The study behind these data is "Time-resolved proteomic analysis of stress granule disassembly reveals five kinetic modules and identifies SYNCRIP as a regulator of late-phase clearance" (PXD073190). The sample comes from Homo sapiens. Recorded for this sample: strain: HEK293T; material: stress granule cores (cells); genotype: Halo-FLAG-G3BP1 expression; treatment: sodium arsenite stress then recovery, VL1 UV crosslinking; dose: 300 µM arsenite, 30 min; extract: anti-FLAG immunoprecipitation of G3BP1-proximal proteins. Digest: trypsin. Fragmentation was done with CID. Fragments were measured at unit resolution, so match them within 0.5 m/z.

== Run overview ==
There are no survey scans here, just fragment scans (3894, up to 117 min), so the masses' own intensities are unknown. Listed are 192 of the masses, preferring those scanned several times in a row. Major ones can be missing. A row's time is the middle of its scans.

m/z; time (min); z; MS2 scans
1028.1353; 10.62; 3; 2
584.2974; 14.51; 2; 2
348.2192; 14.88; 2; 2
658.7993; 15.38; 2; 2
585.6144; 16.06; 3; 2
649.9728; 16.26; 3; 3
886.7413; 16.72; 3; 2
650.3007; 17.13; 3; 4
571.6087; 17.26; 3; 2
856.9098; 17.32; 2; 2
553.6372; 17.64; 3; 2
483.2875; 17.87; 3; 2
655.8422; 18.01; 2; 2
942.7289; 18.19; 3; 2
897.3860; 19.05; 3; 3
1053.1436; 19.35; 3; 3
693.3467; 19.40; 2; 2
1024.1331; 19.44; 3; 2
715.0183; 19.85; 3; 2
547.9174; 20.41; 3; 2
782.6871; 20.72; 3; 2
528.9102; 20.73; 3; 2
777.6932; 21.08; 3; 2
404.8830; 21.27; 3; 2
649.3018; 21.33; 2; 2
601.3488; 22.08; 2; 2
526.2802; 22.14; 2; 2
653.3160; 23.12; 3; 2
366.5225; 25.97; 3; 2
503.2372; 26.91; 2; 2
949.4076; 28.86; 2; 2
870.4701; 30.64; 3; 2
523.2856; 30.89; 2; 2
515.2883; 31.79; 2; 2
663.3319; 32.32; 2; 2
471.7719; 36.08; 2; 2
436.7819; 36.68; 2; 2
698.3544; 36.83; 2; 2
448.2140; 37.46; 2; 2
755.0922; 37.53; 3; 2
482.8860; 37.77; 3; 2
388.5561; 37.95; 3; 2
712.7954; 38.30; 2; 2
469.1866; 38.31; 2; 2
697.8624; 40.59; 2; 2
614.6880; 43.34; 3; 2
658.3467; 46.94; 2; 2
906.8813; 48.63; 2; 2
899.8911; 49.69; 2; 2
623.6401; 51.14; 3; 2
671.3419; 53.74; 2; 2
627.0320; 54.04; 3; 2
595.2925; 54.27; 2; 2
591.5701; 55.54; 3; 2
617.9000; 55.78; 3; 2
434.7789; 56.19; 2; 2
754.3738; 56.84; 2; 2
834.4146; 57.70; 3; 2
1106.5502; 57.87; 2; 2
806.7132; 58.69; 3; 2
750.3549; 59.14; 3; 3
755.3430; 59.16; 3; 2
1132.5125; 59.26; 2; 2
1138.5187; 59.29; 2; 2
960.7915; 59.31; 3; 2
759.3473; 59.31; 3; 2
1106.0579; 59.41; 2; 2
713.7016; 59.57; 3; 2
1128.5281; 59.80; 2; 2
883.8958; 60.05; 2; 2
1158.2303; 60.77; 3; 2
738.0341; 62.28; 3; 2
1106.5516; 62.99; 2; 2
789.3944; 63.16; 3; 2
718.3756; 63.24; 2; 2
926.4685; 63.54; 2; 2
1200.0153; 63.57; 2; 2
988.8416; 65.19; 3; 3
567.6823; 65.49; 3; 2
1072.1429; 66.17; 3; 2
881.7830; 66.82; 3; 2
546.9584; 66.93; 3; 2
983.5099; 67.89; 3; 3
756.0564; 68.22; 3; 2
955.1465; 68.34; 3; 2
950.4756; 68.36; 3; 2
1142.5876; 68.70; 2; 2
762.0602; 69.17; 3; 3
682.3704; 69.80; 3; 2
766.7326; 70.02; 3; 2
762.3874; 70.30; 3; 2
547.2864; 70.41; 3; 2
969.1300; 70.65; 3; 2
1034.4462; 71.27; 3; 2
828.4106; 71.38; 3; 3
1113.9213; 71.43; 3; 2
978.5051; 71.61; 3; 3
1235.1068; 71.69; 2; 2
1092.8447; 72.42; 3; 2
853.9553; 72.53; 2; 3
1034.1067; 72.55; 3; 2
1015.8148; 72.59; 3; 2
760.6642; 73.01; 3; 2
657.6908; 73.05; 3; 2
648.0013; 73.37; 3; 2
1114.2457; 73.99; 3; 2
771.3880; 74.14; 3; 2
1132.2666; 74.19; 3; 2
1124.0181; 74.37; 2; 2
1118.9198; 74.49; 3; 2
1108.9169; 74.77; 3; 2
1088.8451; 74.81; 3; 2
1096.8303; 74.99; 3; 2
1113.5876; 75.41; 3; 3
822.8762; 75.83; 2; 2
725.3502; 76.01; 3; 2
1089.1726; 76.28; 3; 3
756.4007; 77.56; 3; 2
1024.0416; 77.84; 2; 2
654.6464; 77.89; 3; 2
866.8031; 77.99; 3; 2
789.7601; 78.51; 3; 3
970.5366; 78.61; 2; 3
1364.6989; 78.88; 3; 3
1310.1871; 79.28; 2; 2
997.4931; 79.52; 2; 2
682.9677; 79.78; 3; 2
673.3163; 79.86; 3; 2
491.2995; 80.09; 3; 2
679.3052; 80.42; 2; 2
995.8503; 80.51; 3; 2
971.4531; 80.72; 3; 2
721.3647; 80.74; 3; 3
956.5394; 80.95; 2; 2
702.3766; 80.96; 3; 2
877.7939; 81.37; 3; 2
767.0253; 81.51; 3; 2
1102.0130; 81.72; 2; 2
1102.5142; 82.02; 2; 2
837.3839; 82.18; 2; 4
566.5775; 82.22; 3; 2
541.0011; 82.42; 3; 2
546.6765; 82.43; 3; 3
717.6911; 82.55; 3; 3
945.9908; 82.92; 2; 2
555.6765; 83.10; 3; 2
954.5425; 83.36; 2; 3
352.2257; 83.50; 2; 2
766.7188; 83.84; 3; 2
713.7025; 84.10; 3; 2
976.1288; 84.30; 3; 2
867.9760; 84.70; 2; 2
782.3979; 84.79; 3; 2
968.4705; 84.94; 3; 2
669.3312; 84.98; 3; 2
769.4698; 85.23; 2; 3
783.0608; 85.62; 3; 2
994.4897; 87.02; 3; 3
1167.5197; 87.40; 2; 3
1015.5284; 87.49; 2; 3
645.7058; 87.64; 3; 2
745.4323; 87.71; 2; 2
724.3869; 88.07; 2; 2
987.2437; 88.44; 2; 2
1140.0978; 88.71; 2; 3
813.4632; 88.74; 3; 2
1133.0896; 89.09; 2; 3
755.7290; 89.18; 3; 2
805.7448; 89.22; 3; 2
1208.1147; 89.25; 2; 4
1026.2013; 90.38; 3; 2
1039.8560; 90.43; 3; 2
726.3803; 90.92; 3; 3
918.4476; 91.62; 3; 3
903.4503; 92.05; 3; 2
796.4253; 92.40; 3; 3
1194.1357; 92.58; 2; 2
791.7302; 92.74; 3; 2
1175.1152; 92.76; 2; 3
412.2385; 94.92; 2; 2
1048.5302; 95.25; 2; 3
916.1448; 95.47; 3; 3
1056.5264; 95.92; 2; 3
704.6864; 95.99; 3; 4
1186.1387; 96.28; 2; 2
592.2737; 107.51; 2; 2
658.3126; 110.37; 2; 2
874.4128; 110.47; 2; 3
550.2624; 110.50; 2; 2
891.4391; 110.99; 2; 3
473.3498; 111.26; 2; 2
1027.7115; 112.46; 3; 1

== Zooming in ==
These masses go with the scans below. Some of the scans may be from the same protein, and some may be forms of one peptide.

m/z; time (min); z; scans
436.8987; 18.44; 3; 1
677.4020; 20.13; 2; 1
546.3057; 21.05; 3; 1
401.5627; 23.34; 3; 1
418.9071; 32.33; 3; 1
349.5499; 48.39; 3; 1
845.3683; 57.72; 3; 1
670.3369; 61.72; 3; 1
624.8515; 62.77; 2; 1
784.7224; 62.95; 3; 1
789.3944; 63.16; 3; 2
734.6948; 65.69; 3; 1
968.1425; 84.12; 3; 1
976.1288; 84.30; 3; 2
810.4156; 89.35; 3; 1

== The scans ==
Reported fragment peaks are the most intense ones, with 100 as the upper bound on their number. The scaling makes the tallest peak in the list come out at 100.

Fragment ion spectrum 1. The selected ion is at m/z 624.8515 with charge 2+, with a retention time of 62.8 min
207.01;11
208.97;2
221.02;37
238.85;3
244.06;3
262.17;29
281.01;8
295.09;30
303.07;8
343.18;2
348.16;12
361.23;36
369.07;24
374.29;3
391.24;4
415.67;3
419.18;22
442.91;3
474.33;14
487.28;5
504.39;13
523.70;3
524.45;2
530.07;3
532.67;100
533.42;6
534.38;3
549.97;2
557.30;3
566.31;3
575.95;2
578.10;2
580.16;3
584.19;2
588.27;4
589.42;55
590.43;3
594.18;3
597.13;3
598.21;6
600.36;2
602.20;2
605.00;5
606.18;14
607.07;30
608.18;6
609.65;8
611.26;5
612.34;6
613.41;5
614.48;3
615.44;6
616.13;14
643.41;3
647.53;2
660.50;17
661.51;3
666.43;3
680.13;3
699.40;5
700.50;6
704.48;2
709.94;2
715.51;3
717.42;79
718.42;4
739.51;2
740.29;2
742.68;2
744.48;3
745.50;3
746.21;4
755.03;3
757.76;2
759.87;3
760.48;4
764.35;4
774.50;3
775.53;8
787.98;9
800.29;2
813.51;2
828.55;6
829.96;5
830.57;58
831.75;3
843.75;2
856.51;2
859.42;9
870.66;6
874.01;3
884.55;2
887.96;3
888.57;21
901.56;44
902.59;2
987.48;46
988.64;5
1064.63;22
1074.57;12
Ions assigned: 262.17 (y2) | 361.23 (y3) | 474.33 (y4) | 589.42 (y5) | 295.09 (y5++) | 717.42 (y6) | 830.57 (y7) | 901.56 (y8) | 1064.63 (y9) | 348.16 (b3) | 419.18 (b4) | 660.50 (b6) | 775.53 (b7) | 888.57 (b8) | 987.48 (b9) | 1074.57 (b10) | 699.40 (y6-H2O) | 813.51 (y7-NH3) | 884.55 (y8-NH3) | 643.41 (b6-NH3) | 391.24 (a4) | 504.39 (a5) | 532.67 (y9++ or b5) | 616.13 (prec-H2O++) | 590.43 (y5 isotope) | 661.51 (b6 isotope) | 718.42 (y6 isotope) | 831.75 (y7 isotope) | 902.59 (y8 isotope) | 988.64 (b9 isotope)
Peptide matches:
1. ALYALQDIVSR - 99%
Source protein: Pericentriolar material 1 protein (PCM1, Q15154)

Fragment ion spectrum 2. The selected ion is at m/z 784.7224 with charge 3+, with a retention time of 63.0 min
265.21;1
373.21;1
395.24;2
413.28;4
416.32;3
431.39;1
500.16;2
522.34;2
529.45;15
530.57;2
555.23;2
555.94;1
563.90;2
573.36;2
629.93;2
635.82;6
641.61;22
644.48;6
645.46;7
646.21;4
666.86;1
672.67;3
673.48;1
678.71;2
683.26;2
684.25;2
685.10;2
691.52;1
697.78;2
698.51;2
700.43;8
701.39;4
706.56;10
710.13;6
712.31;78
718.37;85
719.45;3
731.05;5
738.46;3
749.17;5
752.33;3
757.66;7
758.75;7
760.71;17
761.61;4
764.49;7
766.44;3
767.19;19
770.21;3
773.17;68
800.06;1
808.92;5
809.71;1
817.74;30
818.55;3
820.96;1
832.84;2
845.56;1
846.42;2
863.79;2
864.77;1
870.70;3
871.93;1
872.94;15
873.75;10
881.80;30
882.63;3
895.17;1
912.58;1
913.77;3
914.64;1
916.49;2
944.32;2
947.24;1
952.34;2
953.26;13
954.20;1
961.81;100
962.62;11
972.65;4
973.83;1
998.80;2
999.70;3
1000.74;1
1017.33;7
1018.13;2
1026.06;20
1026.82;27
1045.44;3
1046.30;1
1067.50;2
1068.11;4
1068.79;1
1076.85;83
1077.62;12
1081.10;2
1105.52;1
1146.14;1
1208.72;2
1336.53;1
Ions assigned: 416.32 (y3) | 529.45 (y4) | 644.48 (y5) | 757.66 (y6) | 870.70 (y7) | 998.80 (y8) | 563.90 (y9++) | 645.46 (y10++) | 710.13 (y11++) | 760.71 (y12++) | 817.74 (y13++) | 881.80 (y14++) | 961.81 (y15++) | 641.61 (y15+++) | 1026.06 (y16++) | 1076.85 (y17++) | 718.37 (y17+++) | 712.31 (y17-H2O+++) | 1045.44 (b9-H2O) | 872.94 (y14-NH3++ or y14-H2O++) | 530.57 (y4 isotope) | 1046.30 (b9-H2O isotope)
Peptide matches:
1. AETEC[Carbamidomethyl]QNTEYQQLLDIKIR - 99%
Source protein: Keratin, type I cytoskeletal 10 (KRT10, P13645) (or a close relative), a common contaminant

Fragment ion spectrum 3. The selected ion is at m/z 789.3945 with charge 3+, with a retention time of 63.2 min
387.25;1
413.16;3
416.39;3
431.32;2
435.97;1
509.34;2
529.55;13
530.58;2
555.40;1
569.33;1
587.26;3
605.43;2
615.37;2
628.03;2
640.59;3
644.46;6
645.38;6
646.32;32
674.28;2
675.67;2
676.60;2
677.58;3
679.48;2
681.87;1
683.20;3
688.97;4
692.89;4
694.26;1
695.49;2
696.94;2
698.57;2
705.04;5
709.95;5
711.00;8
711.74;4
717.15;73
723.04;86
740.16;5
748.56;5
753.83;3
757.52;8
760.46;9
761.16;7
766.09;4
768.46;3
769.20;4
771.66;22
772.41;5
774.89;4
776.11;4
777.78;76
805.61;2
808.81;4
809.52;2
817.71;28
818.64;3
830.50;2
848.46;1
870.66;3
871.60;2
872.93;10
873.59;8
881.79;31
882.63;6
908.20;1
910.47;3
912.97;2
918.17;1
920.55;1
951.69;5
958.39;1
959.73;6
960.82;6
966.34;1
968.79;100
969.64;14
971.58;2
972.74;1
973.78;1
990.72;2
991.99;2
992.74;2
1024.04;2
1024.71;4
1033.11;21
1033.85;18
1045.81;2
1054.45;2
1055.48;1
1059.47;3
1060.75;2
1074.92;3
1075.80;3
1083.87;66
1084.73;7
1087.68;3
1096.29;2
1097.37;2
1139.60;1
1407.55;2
Relative to scan 2, this peptide measures about 14.02 Da heavier. The peaks in common include scan 2's y4, y5, y6, y7, y11++, y12++, y13++ and y14++. Moved by the same mass, divided by the ion's charge: scan 2's y15++ to 968.79, y15+++ to 646.32, y16++ to 1033.11, y17++ to 1083.87, y17+++ to 723.04.
Ions assigned: 416.39 (y3) | 529.55 (y4) | 644.46 (y5) | 757.52 (y6) | 870.66 (y7) | 709.95 (y11++) | 760.46 (y12++) | 817.71 (y13++) | 881.79 (y14++) | 968.79 (y15++) | 646.32 (y15+++) | 1033.11 (y16++) | 1083.87 (y17++) | 723.04 (y17+++) | 431.32 (b4) | 805.61 (b13++) | 413.16 (b4-H2O) | 587.26 (b5-H2O) | 1059.47 (b9-H2O) | 872.93 (y14-H2O++ or y14-NH3++) | 530.58 (y4 isotope) | 871.60 (y7 isotope)
Peptide matches:
1. AETEC[Propionamide]QNTEYQQLLDIKIR - 90%
Source protein: Keratin, type I cytoskeletal 10 (KRT10, P13645) (or a close relative), a common contaminant

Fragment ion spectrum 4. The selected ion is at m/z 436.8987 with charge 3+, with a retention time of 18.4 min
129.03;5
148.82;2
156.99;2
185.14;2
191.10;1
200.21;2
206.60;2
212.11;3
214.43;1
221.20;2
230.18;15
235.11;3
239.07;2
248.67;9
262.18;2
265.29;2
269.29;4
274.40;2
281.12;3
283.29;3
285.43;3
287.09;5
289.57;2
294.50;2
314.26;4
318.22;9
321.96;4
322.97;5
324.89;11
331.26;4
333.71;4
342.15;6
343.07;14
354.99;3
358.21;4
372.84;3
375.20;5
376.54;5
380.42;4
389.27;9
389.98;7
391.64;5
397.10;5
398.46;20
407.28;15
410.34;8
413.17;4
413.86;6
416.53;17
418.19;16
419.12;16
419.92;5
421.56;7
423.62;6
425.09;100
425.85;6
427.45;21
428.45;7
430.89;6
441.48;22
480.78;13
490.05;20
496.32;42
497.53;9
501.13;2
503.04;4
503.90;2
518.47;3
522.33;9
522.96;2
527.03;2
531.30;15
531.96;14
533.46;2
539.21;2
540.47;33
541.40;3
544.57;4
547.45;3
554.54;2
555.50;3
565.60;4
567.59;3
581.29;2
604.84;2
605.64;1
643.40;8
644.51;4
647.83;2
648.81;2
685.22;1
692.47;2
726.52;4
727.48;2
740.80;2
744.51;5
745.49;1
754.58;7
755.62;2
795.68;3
Ions assigned: 496.32 (y4) | 248.67 (y4++) | 643.40 (y5) | 744.51 (y6) | 441.48 (y7++) | 490.05 (y8++) | 540.47 (y9++) | 230.18 (b2) | 331.26 (b3) | 407.28 (b7++) | 480.78 (y8-H2O++) | 531.30 (y9-H2O++) | 410.34 (b4-H2O) | 324.89 (b6-H2O++) | 398.46 (b7-H2O++) | 644.51 (y5 isotope) | 745.49 (y6 isotope)
Peptide matches:
1. TKTPHTFPHSR - 99%
Source protein: Pericentriolar material 1 protein (PCM1, Q15154)

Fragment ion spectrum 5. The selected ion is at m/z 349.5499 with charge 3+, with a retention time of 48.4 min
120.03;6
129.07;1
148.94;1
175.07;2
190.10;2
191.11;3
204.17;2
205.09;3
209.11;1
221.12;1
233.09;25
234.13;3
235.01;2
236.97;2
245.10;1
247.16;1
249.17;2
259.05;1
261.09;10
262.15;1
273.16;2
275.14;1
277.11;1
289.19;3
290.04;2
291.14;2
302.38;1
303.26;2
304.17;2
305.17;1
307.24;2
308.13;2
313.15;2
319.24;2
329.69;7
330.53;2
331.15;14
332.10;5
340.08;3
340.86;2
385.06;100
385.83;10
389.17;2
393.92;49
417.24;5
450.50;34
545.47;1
Ions assigned: 417.24 (y3) | 273.16 (y4++) | 329.69 (y5++) | 393.92 (y6++) | 450.50 (y7++) | 261.09 (b2) | 389.17 (b3) | 233.09 (a2)
Peptide matches:
1. FIQLKLER - 99%
Source protein: Pumilio homolog 1 (PUM1, Q14671)

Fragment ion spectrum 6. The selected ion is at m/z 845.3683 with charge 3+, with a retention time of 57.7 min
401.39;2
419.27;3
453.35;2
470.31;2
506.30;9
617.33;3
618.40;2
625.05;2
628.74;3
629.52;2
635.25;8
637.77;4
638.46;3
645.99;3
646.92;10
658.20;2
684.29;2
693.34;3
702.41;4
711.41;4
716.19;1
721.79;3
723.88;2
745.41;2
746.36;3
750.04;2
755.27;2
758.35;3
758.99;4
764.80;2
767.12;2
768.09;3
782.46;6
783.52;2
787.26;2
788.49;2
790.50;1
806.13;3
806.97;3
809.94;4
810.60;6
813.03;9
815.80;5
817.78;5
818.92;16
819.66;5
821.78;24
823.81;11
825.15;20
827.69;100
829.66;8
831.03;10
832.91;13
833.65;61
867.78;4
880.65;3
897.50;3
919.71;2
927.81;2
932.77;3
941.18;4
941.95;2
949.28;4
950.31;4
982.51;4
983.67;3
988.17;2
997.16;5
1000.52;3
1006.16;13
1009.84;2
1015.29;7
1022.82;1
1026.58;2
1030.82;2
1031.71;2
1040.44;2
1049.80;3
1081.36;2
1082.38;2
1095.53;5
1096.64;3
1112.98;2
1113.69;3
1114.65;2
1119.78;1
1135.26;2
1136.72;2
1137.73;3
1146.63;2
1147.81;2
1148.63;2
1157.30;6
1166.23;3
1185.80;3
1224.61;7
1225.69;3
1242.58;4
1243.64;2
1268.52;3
Ions assigned: 419.27 (y5) | 506.30 (y6) | 635.25 (y7) | 782.46 (y8) | 897.50 (y9) | 646.92 (y13++) | 711.41 (y14++) | 1000.52 (b8) | 1113.69 (b9) | 1242.58 (b10) | 617.33 (y7-H2O) | 982.51 (b8-H2O) | 1224.61 (b10-H2O) | 1006.16 (b17-H2O++) | 783.52 (y8 isotope) | 1114.65 (b9 isotope) | 1243.64 (b10 isotope)
Peptide matches:
1. EIETYHNLLEGGQEDFESSGAGK with an aluminium ion in place of three protons (+23.958 Da) (unlocalised) - 90%
Source protein: Keratin, type I cytoskeletal 9 (KRT9, P35527) (or a close relative), a common contaminant

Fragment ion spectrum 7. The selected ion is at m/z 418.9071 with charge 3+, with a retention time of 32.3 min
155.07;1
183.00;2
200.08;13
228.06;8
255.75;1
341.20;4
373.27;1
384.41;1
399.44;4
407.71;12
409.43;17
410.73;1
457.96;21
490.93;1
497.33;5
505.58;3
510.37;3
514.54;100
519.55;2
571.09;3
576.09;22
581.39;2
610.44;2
Ions assigned: no assignments
Peptide matches: no reliable match

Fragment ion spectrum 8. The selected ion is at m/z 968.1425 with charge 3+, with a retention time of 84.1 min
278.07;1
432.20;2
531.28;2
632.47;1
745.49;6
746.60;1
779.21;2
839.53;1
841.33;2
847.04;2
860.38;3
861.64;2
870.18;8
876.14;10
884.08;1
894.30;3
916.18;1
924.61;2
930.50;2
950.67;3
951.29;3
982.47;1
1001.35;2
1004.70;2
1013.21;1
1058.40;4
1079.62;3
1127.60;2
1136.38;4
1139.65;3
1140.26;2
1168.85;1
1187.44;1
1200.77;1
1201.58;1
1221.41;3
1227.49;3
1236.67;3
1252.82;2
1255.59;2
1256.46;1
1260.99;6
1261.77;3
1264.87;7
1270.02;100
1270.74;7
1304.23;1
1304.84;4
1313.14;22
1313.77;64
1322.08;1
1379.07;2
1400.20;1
Ions assigned: 432.20 (y4) | 745.49 (y7) | 860.38 (y8) | 894.30 (y16++) | 950.67 (y17++) | 1001.35 (y18++) | 1058.40 (y19++) | 1139.65 (y20++) | 1221.41 (y21++) | 1270.02 (y22++) | 847.04 (y22+++) | 876.14 (y23+++) | 1079.62 (b18++) | 1136.38 (b19++) | 1264.87 (b22++) | 1255.59 (b22-H2O++) | 746.60 (y7 isotope)
Peptide matches:
1. NYSPYYNTIDDLKDQIVDLTVGNNK - 99%
Source protein: Keratin, type I cytoskeletal 9 (KRT9, P35527) (or a close relative), a common contaminant

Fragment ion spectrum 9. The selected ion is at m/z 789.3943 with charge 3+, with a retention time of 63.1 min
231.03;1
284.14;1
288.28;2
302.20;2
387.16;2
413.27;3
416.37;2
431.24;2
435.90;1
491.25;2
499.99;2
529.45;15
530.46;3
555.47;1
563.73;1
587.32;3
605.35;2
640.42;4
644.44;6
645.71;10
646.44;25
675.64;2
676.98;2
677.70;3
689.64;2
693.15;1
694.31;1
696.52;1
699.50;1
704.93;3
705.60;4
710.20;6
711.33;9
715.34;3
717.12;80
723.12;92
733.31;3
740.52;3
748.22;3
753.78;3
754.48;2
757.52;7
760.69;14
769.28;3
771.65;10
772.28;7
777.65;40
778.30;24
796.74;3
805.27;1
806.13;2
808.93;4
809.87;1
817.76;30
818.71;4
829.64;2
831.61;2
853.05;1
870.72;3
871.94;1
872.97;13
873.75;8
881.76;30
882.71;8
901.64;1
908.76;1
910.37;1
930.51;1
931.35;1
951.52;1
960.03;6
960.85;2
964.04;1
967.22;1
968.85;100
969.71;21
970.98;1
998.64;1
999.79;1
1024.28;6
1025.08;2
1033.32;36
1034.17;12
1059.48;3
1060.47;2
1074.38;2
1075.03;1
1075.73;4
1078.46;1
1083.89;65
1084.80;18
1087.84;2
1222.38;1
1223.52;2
Same precursor as scan 3 and at about the same time. Shared peaks include that scan's y12++, y13++, y14++, y15++, y15+++, y16++, y17++ and y17+++.
Ions assigned: 416.37 (y3) | 529.45 (y4) | 644.44 (y5) | 757.52 (y6) | 870.72 (y7) | 645.71 (y10++) | 760.69 (y12++) | 817.76 (y13++) | 881.76 (y14++) | 968.85 (y15++) | 646.44 (y15+++) | 1033.32 (y16++) | 1083.89 (y17++) | 723.12 (y17+++) | 431.24 (b4) | 605.35 (b5) | 733.31 (b6) | 715.34 (b6-H2O) | 1059.48 (b9-H2O) | 530.46 (y4 isotope) | 1060.47 (b9-H2O isotope)
Peptide matches:
1. AETEC[Propionamide]QNTEYQQLLDIKIR - 90%
Source protein: Keratin, type I cytoskeletal 10 (KRT10, P13645) (or a close relative), a common contaminant

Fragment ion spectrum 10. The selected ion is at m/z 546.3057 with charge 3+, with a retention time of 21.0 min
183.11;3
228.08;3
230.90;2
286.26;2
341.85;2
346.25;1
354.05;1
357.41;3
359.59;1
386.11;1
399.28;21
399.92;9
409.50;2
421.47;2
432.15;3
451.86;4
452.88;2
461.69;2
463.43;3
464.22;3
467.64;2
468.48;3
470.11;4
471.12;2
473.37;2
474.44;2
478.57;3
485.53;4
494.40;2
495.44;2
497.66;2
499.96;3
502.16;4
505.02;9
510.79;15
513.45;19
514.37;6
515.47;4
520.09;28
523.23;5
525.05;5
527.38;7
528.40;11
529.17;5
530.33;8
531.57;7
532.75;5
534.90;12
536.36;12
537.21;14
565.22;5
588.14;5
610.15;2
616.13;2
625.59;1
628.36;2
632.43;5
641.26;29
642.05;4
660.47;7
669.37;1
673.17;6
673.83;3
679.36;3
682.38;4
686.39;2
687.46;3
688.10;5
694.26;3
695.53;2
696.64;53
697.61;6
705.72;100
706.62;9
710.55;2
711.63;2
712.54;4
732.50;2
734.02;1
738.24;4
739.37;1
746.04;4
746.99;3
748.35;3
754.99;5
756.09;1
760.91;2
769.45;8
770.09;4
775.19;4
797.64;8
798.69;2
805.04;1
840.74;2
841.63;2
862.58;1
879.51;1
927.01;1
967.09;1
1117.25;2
Ions assigned: 660.47 (y5) | 797.64 (y6) | 399.28 (y6++) | 463.43 (y7++) | 520.09 (y8++) | 641.26 (y10++) | 705.72 (y11++) | 357.41 (b3) | 712.54 (b6) | 746.04 (b12++) | 696.64 (y11-H2O++) | 513.45 (y4-H2O or y12+++) | 798.69 (y6 isotope)
Peptide matches:
1. VKELELKHEQQQK - 99%
Source protein: Kinesin-like protein KIF7 (KIF7, Q2M1P5)

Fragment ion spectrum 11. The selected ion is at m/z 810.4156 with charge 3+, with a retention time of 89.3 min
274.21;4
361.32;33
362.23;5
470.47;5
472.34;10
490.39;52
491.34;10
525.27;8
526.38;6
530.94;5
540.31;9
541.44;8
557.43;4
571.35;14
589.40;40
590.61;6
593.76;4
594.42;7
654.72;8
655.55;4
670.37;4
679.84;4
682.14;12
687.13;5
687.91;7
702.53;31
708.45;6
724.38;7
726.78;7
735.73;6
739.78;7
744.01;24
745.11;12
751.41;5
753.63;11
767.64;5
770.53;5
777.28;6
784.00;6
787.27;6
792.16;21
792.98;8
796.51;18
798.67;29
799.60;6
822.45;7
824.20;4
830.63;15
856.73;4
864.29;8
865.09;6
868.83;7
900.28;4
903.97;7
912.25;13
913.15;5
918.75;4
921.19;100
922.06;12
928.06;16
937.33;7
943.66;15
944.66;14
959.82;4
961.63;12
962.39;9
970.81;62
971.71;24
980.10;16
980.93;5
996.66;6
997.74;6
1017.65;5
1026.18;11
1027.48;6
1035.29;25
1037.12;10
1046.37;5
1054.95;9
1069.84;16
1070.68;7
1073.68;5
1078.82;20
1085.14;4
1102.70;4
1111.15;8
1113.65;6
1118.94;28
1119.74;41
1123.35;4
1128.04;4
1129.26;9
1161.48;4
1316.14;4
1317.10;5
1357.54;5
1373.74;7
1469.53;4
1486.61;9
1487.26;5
Ions assigned: 274.21 (y2) | 361.32 (y3) | 490.39 (y4) | 589.40 (y5) | 702.53 (y6) | 830.63 (y7) | 943.66 (y8) | 557.43 (y10++) | 822.45 (y15++) | 980.10 (y18++) | 1073.68 (b9) | 1373.74 (b13) | 744.01 (b14++) | 921.19 (b17++) | 970.81 (b18++) | 1035.29 (b19++) | 1078.82 (b20++) | 571.35 (y5-H2O) | 540.31 (b5-H2O) | 912.25 (b17-H2O++) | 961.63 (b18-H2O++) | 1026.18 (b19-H2O++) | 1069.84 (b20-H2O++) | 472.34 (y4-H2O or y8++) | 362.23 (y3 isotope) | 491.34 (y4 isotope)
Peptide matches:
1. ELDLSNNC[Propionamide]LGDAGILQLVESVR - 70%
Source protein: Ribonuclease inhibitor (RNH1, P13489), if the peptide is right

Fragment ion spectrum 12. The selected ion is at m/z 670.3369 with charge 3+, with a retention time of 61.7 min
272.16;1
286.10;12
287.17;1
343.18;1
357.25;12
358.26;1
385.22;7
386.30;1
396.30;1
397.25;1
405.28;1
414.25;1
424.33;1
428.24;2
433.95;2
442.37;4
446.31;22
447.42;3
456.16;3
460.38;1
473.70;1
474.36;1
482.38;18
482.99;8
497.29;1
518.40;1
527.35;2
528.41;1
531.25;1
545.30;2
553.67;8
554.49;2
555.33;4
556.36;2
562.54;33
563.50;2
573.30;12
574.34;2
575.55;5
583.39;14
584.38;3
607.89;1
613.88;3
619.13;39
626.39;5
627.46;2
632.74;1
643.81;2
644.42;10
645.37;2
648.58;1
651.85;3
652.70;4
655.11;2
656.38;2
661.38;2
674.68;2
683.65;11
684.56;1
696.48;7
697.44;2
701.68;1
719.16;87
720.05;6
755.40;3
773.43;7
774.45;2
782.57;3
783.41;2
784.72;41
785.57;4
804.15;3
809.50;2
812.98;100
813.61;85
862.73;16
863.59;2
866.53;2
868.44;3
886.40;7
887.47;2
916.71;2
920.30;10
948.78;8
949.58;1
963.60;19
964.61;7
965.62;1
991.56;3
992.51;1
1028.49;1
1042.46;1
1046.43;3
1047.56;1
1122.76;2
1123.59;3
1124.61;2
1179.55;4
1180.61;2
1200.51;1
Ions assigned: 446.31 (y4) | 583.39 (y5) | 696.48 (y6) | 433.95 (y8++) | 963.60 (y9) | 482.38 (y9++) | 1123.59 (y10) | 562.54 (y10++) | 619.13 (y11++) | 683.65 (y12++) | 719.16 (y13++) | 784.72 (y14++) | 812.98 (y15++) | 862.73 (y16++) | 920.30 (y17++) | 948.78 (y18++) | 286.10 (b3) | 385.22 (b4) | 442.37 (b5) | 573.30 (b6) | 644.42 (b7) | 773.43 (b8) | 886.40 (b9) | 1046.43 (b10) | 782.57 (b15++) | 555.33 (b6-H2O) | 626.39 (b7-H2O) | 755.40 (b8-H2O) | 868.44 (b9-H2O) | 357.25 (a4) | 553.67 (y10-H2O++ or y10-NH3++) | 386.30 (b4 isotope) | 447.42 (y4 isotope) | 556.36 (b6-H2O isotope) | 574.34 (b6 isotope) | 584.38 (y5 isotope) | 627.46 (b7-H2O isotope) | 645.37 (b7 isotope) | 697.44 (y6 isotope) | 774.45 (b8 isotope) | 887.47 (b9 isotope) | 964.61 (y9 isotope) | 1047.56 (b10 isotope) | 1124.61 (y10 isotope)
Peptide matches:
1. LGDVGMAELC[Carbamidomethyl]PGLLHPSSR - 99%
Source protein: Ribonuclease inhibitor (RNH1, P13489)

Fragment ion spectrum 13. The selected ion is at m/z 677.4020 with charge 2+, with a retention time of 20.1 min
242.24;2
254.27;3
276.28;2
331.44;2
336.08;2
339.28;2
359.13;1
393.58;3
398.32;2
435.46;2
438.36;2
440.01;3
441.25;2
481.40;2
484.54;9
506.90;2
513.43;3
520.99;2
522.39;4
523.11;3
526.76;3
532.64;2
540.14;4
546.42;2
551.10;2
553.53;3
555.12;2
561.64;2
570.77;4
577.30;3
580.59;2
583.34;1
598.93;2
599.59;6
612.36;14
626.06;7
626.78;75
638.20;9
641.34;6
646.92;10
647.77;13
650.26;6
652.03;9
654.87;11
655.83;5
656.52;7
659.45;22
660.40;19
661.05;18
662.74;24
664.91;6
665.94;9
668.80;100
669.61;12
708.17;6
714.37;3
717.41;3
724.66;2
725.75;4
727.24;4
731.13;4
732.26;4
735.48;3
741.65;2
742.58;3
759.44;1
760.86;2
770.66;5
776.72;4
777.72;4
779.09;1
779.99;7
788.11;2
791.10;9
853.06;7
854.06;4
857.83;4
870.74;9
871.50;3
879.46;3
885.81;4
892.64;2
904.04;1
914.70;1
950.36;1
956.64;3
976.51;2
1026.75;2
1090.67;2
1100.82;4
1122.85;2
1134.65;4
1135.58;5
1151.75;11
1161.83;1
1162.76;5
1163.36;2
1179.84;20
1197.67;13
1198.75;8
Ions assigned: 484.54 (y4) | 612.36 (y5) | 885.81 (y8) | 956.64 (y9) | 1100.82 (y11) | 1197.67 (y12) | 254.27 (b2) | 641.34 (b7) | 742.58 (b8) | 870.74 (b9) | 1179.84 (b12) | 1026.75 (y10-NH3) | 1162.76 (b12-NH3) | 1151.75 (a12) | 668.80 (prec-H2O++) | 1198.75 (y12 isotope)
Peptide matches:
1. RPGSAATTKPIVR - 99%
Source protein: Centrosomal protein of 131 kDa (CEP131, Q9UPN4)

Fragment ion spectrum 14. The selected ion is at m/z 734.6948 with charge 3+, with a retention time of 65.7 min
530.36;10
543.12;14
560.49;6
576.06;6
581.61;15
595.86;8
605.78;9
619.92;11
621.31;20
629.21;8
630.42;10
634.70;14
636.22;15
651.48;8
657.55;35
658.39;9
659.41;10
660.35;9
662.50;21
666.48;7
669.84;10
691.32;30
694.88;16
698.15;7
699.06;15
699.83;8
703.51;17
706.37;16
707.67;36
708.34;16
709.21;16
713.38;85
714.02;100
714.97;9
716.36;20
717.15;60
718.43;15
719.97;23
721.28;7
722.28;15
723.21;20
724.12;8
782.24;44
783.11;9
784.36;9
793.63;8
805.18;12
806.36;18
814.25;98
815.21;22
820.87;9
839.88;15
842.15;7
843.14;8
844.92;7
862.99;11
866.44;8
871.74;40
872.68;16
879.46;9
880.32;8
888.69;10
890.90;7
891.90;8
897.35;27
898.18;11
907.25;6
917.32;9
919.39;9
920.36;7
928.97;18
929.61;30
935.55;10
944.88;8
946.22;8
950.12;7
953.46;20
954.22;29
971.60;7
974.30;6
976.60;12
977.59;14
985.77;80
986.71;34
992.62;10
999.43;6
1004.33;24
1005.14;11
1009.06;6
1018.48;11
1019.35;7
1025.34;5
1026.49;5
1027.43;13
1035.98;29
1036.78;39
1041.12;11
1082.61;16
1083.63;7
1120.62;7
Ions assigned: 530.36 (y4) | 659.41 (y5) | 806.36 (y6) | 935.55 (y7) | 1082.61 (y8) | 605.78 (y9++) | 662.50 (y10++) | 814.25 (y12++) | 871.74 (y13++) | 928.97 (y14++) | 985.77 (y15++) | 657.55 (y15+++) | 1035.98 (y16++) | 691.32 (y16+++) | 723.21 (b6) | 879.46 (b7) | 992.62 (b8) | 1120.62 (b9) | 699.06 (b11++) | 724.12 (b6 isotope) | 1083.63 (y8 isotope)
Peptide matches:
1. MTLDDFRIKFEM[Oxidation]EQNLR - 99%
Source protein: Keratin, type I cytoskeletal 9 (KRT9, P35527) (or a close relative), a common contaminant

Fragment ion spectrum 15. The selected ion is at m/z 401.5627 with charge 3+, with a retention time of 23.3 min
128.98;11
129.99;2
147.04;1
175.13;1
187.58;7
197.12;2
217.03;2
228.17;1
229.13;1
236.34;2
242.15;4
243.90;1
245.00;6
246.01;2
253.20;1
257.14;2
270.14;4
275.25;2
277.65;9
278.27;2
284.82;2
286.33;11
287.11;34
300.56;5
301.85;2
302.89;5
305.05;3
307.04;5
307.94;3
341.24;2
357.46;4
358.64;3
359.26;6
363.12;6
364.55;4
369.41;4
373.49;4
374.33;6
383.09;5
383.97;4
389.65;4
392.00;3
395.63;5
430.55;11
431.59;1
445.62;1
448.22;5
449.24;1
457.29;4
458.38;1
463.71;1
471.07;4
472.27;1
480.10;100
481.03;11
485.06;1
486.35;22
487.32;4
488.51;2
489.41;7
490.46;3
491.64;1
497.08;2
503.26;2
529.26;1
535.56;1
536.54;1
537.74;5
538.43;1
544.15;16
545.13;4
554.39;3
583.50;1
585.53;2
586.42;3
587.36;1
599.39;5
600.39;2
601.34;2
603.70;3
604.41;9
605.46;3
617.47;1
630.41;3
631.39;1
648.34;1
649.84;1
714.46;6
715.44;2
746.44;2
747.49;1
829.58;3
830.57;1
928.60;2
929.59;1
Ions assigned: no assignments
Peptide matches: no reliable match

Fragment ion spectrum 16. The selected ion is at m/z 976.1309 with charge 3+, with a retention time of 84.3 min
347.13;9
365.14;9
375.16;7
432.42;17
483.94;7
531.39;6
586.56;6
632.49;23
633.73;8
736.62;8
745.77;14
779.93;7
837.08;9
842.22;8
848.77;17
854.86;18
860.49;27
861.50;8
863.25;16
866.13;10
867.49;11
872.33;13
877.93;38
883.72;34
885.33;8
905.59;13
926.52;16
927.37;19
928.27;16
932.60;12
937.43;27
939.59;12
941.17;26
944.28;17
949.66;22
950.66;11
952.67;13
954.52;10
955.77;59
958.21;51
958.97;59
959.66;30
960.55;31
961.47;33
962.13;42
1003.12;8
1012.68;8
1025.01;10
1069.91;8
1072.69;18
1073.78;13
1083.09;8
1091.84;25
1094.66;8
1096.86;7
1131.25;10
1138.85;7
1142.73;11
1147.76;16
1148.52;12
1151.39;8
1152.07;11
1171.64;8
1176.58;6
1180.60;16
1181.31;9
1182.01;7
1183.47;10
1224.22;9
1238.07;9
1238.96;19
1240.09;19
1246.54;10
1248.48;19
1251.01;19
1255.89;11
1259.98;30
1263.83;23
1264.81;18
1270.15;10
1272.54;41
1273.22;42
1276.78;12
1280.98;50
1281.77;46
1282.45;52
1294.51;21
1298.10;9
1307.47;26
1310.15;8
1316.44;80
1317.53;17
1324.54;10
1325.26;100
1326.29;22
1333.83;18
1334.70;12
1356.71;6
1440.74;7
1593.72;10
Compared with scan 8, this peptide measures about 23.97 Da heavier. The peaks in common include that scan's y4 and y8. Moved by the same mass, divided by the ion's charge: that scan's b18++ to 1091.84, b22++ to 1276.78.
Ions assigned: 375.16 (y3) | 432.42 (y4) | 531.39 (y5) | 632.49 (y6) | 860.49 (y8) | 959.66 (y9) | 1072.69 (y10) | 848.77 (y15++) | 1325.26 (y23++) | 365.14 (b3) | 1091.84 (b18++) | 1248.48 (b21++) | 1276.78 (b22++) | 1333.83 (b23++) | 885.33 (b7-NH3) | 861.50 (y8 isotope) | 1073.78 (y10 isotope)
Peptide matches:
1. NYSPYYNTIDDLKDQIVDLTVGNNK with an aluminium ion in place of three protons (+23.958 Da) (unlocalised) - 90%
Source protein: Keratin, type I cytoskeletal 9 (KRT9, P35527) (or a close relative), a common contaminant

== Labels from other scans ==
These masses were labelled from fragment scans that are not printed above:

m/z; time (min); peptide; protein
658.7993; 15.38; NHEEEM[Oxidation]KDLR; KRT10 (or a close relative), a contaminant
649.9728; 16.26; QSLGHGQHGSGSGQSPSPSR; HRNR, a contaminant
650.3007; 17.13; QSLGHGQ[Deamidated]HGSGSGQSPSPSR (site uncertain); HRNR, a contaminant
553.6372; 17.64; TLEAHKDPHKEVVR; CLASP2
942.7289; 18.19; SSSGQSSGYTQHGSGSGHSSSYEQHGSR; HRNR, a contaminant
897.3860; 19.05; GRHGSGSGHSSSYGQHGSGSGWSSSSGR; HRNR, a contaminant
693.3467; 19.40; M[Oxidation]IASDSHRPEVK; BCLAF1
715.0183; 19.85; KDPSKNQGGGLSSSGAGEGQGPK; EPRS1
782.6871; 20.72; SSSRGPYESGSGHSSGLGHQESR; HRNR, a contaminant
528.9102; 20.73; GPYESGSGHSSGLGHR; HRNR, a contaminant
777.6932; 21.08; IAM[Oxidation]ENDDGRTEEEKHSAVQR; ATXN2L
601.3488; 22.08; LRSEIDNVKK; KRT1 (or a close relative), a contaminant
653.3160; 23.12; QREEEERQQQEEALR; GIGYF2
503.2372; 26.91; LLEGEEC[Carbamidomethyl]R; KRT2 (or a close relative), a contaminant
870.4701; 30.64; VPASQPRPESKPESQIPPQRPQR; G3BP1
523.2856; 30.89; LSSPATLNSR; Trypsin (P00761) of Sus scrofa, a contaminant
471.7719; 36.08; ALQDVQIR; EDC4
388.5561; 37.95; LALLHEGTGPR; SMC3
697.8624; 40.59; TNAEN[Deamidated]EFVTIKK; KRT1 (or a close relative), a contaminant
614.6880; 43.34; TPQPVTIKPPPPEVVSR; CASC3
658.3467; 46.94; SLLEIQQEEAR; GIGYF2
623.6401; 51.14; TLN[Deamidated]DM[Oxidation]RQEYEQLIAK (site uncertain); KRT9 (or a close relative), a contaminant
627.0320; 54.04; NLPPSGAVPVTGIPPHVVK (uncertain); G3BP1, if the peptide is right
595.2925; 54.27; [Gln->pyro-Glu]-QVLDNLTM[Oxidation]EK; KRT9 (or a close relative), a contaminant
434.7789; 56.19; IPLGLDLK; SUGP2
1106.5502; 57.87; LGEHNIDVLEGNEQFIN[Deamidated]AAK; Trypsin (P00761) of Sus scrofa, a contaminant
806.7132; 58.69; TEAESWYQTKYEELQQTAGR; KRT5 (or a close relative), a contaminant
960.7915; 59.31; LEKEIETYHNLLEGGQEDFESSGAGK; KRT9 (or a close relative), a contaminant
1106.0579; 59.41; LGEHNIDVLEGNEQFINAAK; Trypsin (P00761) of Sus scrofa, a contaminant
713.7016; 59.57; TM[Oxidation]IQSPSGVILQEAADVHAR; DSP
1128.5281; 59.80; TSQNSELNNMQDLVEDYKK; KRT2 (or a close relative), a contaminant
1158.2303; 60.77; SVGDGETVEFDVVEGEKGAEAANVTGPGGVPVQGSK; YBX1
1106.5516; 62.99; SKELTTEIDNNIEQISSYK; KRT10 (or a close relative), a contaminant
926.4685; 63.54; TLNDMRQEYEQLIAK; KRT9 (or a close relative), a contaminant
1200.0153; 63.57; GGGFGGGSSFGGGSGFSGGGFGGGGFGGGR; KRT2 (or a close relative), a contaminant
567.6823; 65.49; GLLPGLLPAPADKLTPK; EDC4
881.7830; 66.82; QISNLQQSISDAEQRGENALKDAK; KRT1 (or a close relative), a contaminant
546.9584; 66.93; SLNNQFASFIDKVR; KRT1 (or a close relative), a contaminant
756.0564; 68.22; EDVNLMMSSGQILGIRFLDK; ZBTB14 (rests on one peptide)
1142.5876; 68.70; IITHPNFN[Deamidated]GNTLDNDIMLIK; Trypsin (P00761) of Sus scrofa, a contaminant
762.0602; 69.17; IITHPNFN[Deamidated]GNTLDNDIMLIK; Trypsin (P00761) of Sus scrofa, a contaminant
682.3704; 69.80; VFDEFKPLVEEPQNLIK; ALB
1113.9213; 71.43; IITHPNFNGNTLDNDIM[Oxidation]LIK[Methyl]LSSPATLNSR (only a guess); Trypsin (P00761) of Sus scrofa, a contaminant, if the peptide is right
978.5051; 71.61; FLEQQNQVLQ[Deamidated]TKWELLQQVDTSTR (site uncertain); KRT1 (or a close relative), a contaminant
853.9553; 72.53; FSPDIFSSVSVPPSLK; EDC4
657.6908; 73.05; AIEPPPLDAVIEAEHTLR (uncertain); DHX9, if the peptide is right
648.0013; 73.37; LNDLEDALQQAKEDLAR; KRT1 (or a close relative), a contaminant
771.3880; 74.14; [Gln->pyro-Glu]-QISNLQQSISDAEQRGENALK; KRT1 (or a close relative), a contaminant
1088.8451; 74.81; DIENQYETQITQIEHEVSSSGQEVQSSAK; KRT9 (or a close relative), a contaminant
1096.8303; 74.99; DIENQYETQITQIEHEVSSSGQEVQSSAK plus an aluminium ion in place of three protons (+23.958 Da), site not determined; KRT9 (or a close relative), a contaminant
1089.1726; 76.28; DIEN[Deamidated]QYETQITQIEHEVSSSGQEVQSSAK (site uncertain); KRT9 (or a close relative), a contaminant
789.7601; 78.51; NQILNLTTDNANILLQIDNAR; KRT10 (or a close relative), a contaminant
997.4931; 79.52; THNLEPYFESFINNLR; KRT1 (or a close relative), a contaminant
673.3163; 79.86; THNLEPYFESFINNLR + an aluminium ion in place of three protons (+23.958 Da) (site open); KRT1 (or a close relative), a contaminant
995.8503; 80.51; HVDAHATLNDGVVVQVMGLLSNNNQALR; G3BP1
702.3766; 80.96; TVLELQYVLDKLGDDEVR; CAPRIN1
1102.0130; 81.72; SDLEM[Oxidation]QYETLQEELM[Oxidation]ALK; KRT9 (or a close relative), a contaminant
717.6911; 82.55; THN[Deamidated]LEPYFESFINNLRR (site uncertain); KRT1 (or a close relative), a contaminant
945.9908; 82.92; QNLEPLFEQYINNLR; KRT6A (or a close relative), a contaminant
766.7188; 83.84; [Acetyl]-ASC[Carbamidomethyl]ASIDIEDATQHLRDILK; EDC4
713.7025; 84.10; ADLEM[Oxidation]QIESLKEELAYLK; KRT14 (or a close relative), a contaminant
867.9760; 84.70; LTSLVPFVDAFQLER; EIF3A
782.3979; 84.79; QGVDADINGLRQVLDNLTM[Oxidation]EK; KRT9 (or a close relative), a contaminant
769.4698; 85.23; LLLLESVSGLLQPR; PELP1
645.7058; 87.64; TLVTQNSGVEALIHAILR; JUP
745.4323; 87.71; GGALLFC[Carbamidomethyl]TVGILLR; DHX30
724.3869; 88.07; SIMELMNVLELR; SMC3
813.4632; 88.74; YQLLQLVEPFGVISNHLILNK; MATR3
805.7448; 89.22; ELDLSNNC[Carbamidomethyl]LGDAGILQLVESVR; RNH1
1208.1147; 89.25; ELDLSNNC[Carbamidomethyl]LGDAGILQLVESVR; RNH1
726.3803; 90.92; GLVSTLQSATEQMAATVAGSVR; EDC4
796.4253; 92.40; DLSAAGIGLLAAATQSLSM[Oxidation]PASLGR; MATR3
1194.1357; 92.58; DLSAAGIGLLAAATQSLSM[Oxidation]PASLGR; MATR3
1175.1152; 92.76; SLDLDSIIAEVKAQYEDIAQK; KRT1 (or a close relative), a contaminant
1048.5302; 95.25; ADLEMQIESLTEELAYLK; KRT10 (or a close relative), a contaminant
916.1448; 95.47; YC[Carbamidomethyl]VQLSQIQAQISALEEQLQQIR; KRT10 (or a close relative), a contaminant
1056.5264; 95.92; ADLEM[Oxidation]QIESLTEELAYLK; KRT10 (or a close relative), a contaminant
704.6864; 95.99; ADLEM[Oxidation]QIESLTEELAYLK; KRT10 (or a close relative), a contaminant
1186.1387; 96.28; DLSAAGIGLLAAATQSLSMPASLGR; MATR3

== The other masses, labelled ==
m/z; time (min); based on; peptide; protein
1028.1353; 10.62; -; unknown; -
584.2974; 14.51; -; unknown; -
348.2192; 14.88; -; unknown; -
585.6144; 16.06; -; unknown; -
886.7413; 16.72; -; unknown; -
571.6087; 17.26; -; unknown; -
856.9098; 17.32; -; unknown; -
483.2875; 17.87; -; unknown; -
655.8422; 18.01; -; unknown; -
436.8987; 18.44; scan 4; TKTPHTFPHSR; PCM1
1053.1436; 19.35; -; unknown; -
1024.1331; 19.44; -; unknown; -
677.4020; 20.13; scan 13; RPGSAATTKPIVR; CEP131
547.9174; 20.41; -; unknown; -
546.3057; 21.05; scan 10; VKELELKHEQQQK; KIF7
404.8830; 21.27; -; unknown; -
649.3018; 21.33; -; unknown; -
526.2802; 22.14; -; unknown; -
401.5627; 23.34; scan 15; unknown; -
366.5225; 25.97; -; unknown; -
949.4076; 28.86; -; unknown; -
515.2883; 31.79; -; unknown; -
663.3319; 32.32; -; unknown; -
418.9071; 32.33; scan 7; unknown; -
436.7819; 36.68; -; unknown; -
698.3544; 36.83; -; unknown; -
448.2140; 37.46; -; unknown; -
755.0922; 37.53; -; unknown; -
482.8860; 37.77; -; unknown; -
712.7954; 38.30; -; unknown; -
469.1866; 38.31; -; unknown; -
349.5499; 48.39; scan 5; FIQLKLER; PUM1
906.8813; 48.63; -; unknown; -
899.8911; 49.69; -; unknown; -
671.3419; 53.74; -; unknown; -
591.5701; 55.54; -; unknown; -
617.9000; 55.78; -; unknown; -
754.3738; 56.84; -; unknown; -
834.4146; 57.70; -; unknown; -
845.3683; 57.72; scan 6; EIETYHNLLEGGQEDFESSGAGK and an aluminium ion in place of three protons (+23.958 Da), position not fixed by the fragments; KRT9 (or a close relative), a contaminant
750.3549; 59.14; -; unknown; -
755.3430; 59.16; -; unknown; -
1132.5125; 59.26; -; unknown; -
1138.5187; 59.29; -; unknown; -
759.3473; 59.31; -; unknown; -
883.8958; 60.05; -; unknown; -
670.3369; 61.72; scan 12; LGDVGMAELC[Carbamidomethyl]PGLLHPSSR; RNH1
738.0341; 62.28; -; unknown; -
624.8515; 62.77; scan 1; ALYALQDIVSR; PCM1
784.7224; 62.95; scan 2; AETEC[Carbamidomethyl]QNTEYQQLLDIKIR; KRT10 (or a close relative), a contaminant
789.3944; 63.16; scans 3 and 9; AETEC[Propionamide]QNTEYQQLLDIKIR; KRT10 (or a close relative), a contaminant
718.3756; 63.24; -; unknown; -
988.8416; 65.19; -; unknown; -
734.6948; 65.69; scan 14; MTLDDFRIKFEM[Oxidation]EQNLR; KRT9 (or a close relative), a contaminant
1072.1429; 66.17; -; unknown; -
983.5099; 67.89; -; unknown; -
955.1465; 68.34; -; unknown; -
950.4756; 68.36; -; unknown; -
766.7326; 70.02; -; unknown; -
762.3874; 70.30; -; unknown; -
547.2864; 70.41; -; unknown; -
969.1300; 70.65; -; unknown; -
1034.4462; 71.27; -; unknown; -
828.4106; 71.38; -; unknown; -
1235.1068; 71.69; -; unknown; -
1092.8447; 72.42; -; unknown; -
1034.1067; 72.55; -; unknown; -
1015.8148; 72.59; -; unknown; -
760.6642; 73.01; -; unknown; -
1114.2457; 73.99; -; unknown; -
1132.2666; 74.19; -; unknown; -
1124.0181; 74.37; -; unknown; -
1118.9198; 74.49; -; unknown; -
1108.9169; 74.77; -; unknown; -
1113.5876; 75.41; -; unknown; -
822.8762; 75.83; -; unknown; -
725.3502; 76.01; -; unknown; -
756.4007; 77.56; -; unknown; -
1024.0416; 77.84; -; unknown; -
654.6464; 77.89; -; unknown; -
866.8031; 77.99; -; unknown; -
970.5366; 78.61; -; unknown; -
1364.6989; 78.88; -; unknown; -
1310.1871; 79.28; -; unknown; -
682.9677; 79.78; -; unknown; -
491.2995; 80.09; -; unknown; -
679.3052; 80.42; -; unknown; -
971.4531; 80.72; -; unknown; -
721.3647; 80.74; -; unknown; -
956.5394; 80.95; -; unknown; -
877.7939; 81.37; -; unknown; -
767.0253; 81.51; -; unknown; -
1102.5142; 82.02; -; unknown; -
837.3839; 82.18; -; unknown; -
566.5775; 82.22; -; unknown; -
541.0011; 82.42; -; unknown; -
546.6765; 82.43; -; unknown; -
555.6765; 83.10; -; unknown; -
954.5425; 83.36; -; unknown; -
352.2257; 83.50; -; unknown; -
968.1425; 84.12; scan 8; NYSPYYNTIDDLKDQIVDLTVGNNK; KRT9 (or a close relative), a contaminant
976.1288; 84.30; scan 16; NYSPYYNTIDDLKDQIVDLTVGNNK, carrying an aluminium ion in place of three protons (+23.958 Da) at an undetermined site; KRT9 (or a close relative), a contaminant
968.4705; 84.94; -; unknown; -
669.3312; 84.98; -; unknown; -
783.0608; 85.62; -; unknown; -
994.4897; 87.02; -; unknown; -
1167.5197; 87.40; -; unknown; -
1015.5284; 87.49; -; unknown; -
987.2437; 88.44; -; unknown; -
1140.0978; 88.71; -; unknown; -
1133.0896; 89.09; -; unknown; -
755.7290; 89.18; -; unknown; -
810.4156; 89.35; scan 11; ELDLSNNC[Propionamide]LGDAGILQLVESVR (uncertain); RNH1, if the peptide is right
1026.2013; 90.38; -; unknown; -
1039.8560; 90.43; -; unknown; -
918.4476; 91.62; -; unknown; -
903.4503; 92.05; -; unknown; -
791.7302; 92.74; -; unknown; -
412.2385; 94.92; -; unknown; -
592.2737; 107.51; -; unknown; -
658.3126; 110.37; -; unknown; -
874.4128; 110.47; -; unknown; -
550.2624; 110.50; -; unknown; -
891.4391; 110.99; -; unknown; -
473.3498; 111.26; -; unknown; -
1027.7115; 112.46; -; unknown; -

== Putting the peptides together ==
- Scans 1 and 4: 2 peptides of Pericentriolar material 1 protein (PCM1, Q15154). These scans cover residues 77-87 and 1422-1432 of its 2024 residues.
- Scans 6, 8, 14 and 16: 3 peptides of Keratin, type I cytoskeletal 9 (KRT9, P35527), a common contaminant. These scans cover residues 200-224, 234-250 and 450-472 of its 623 residues.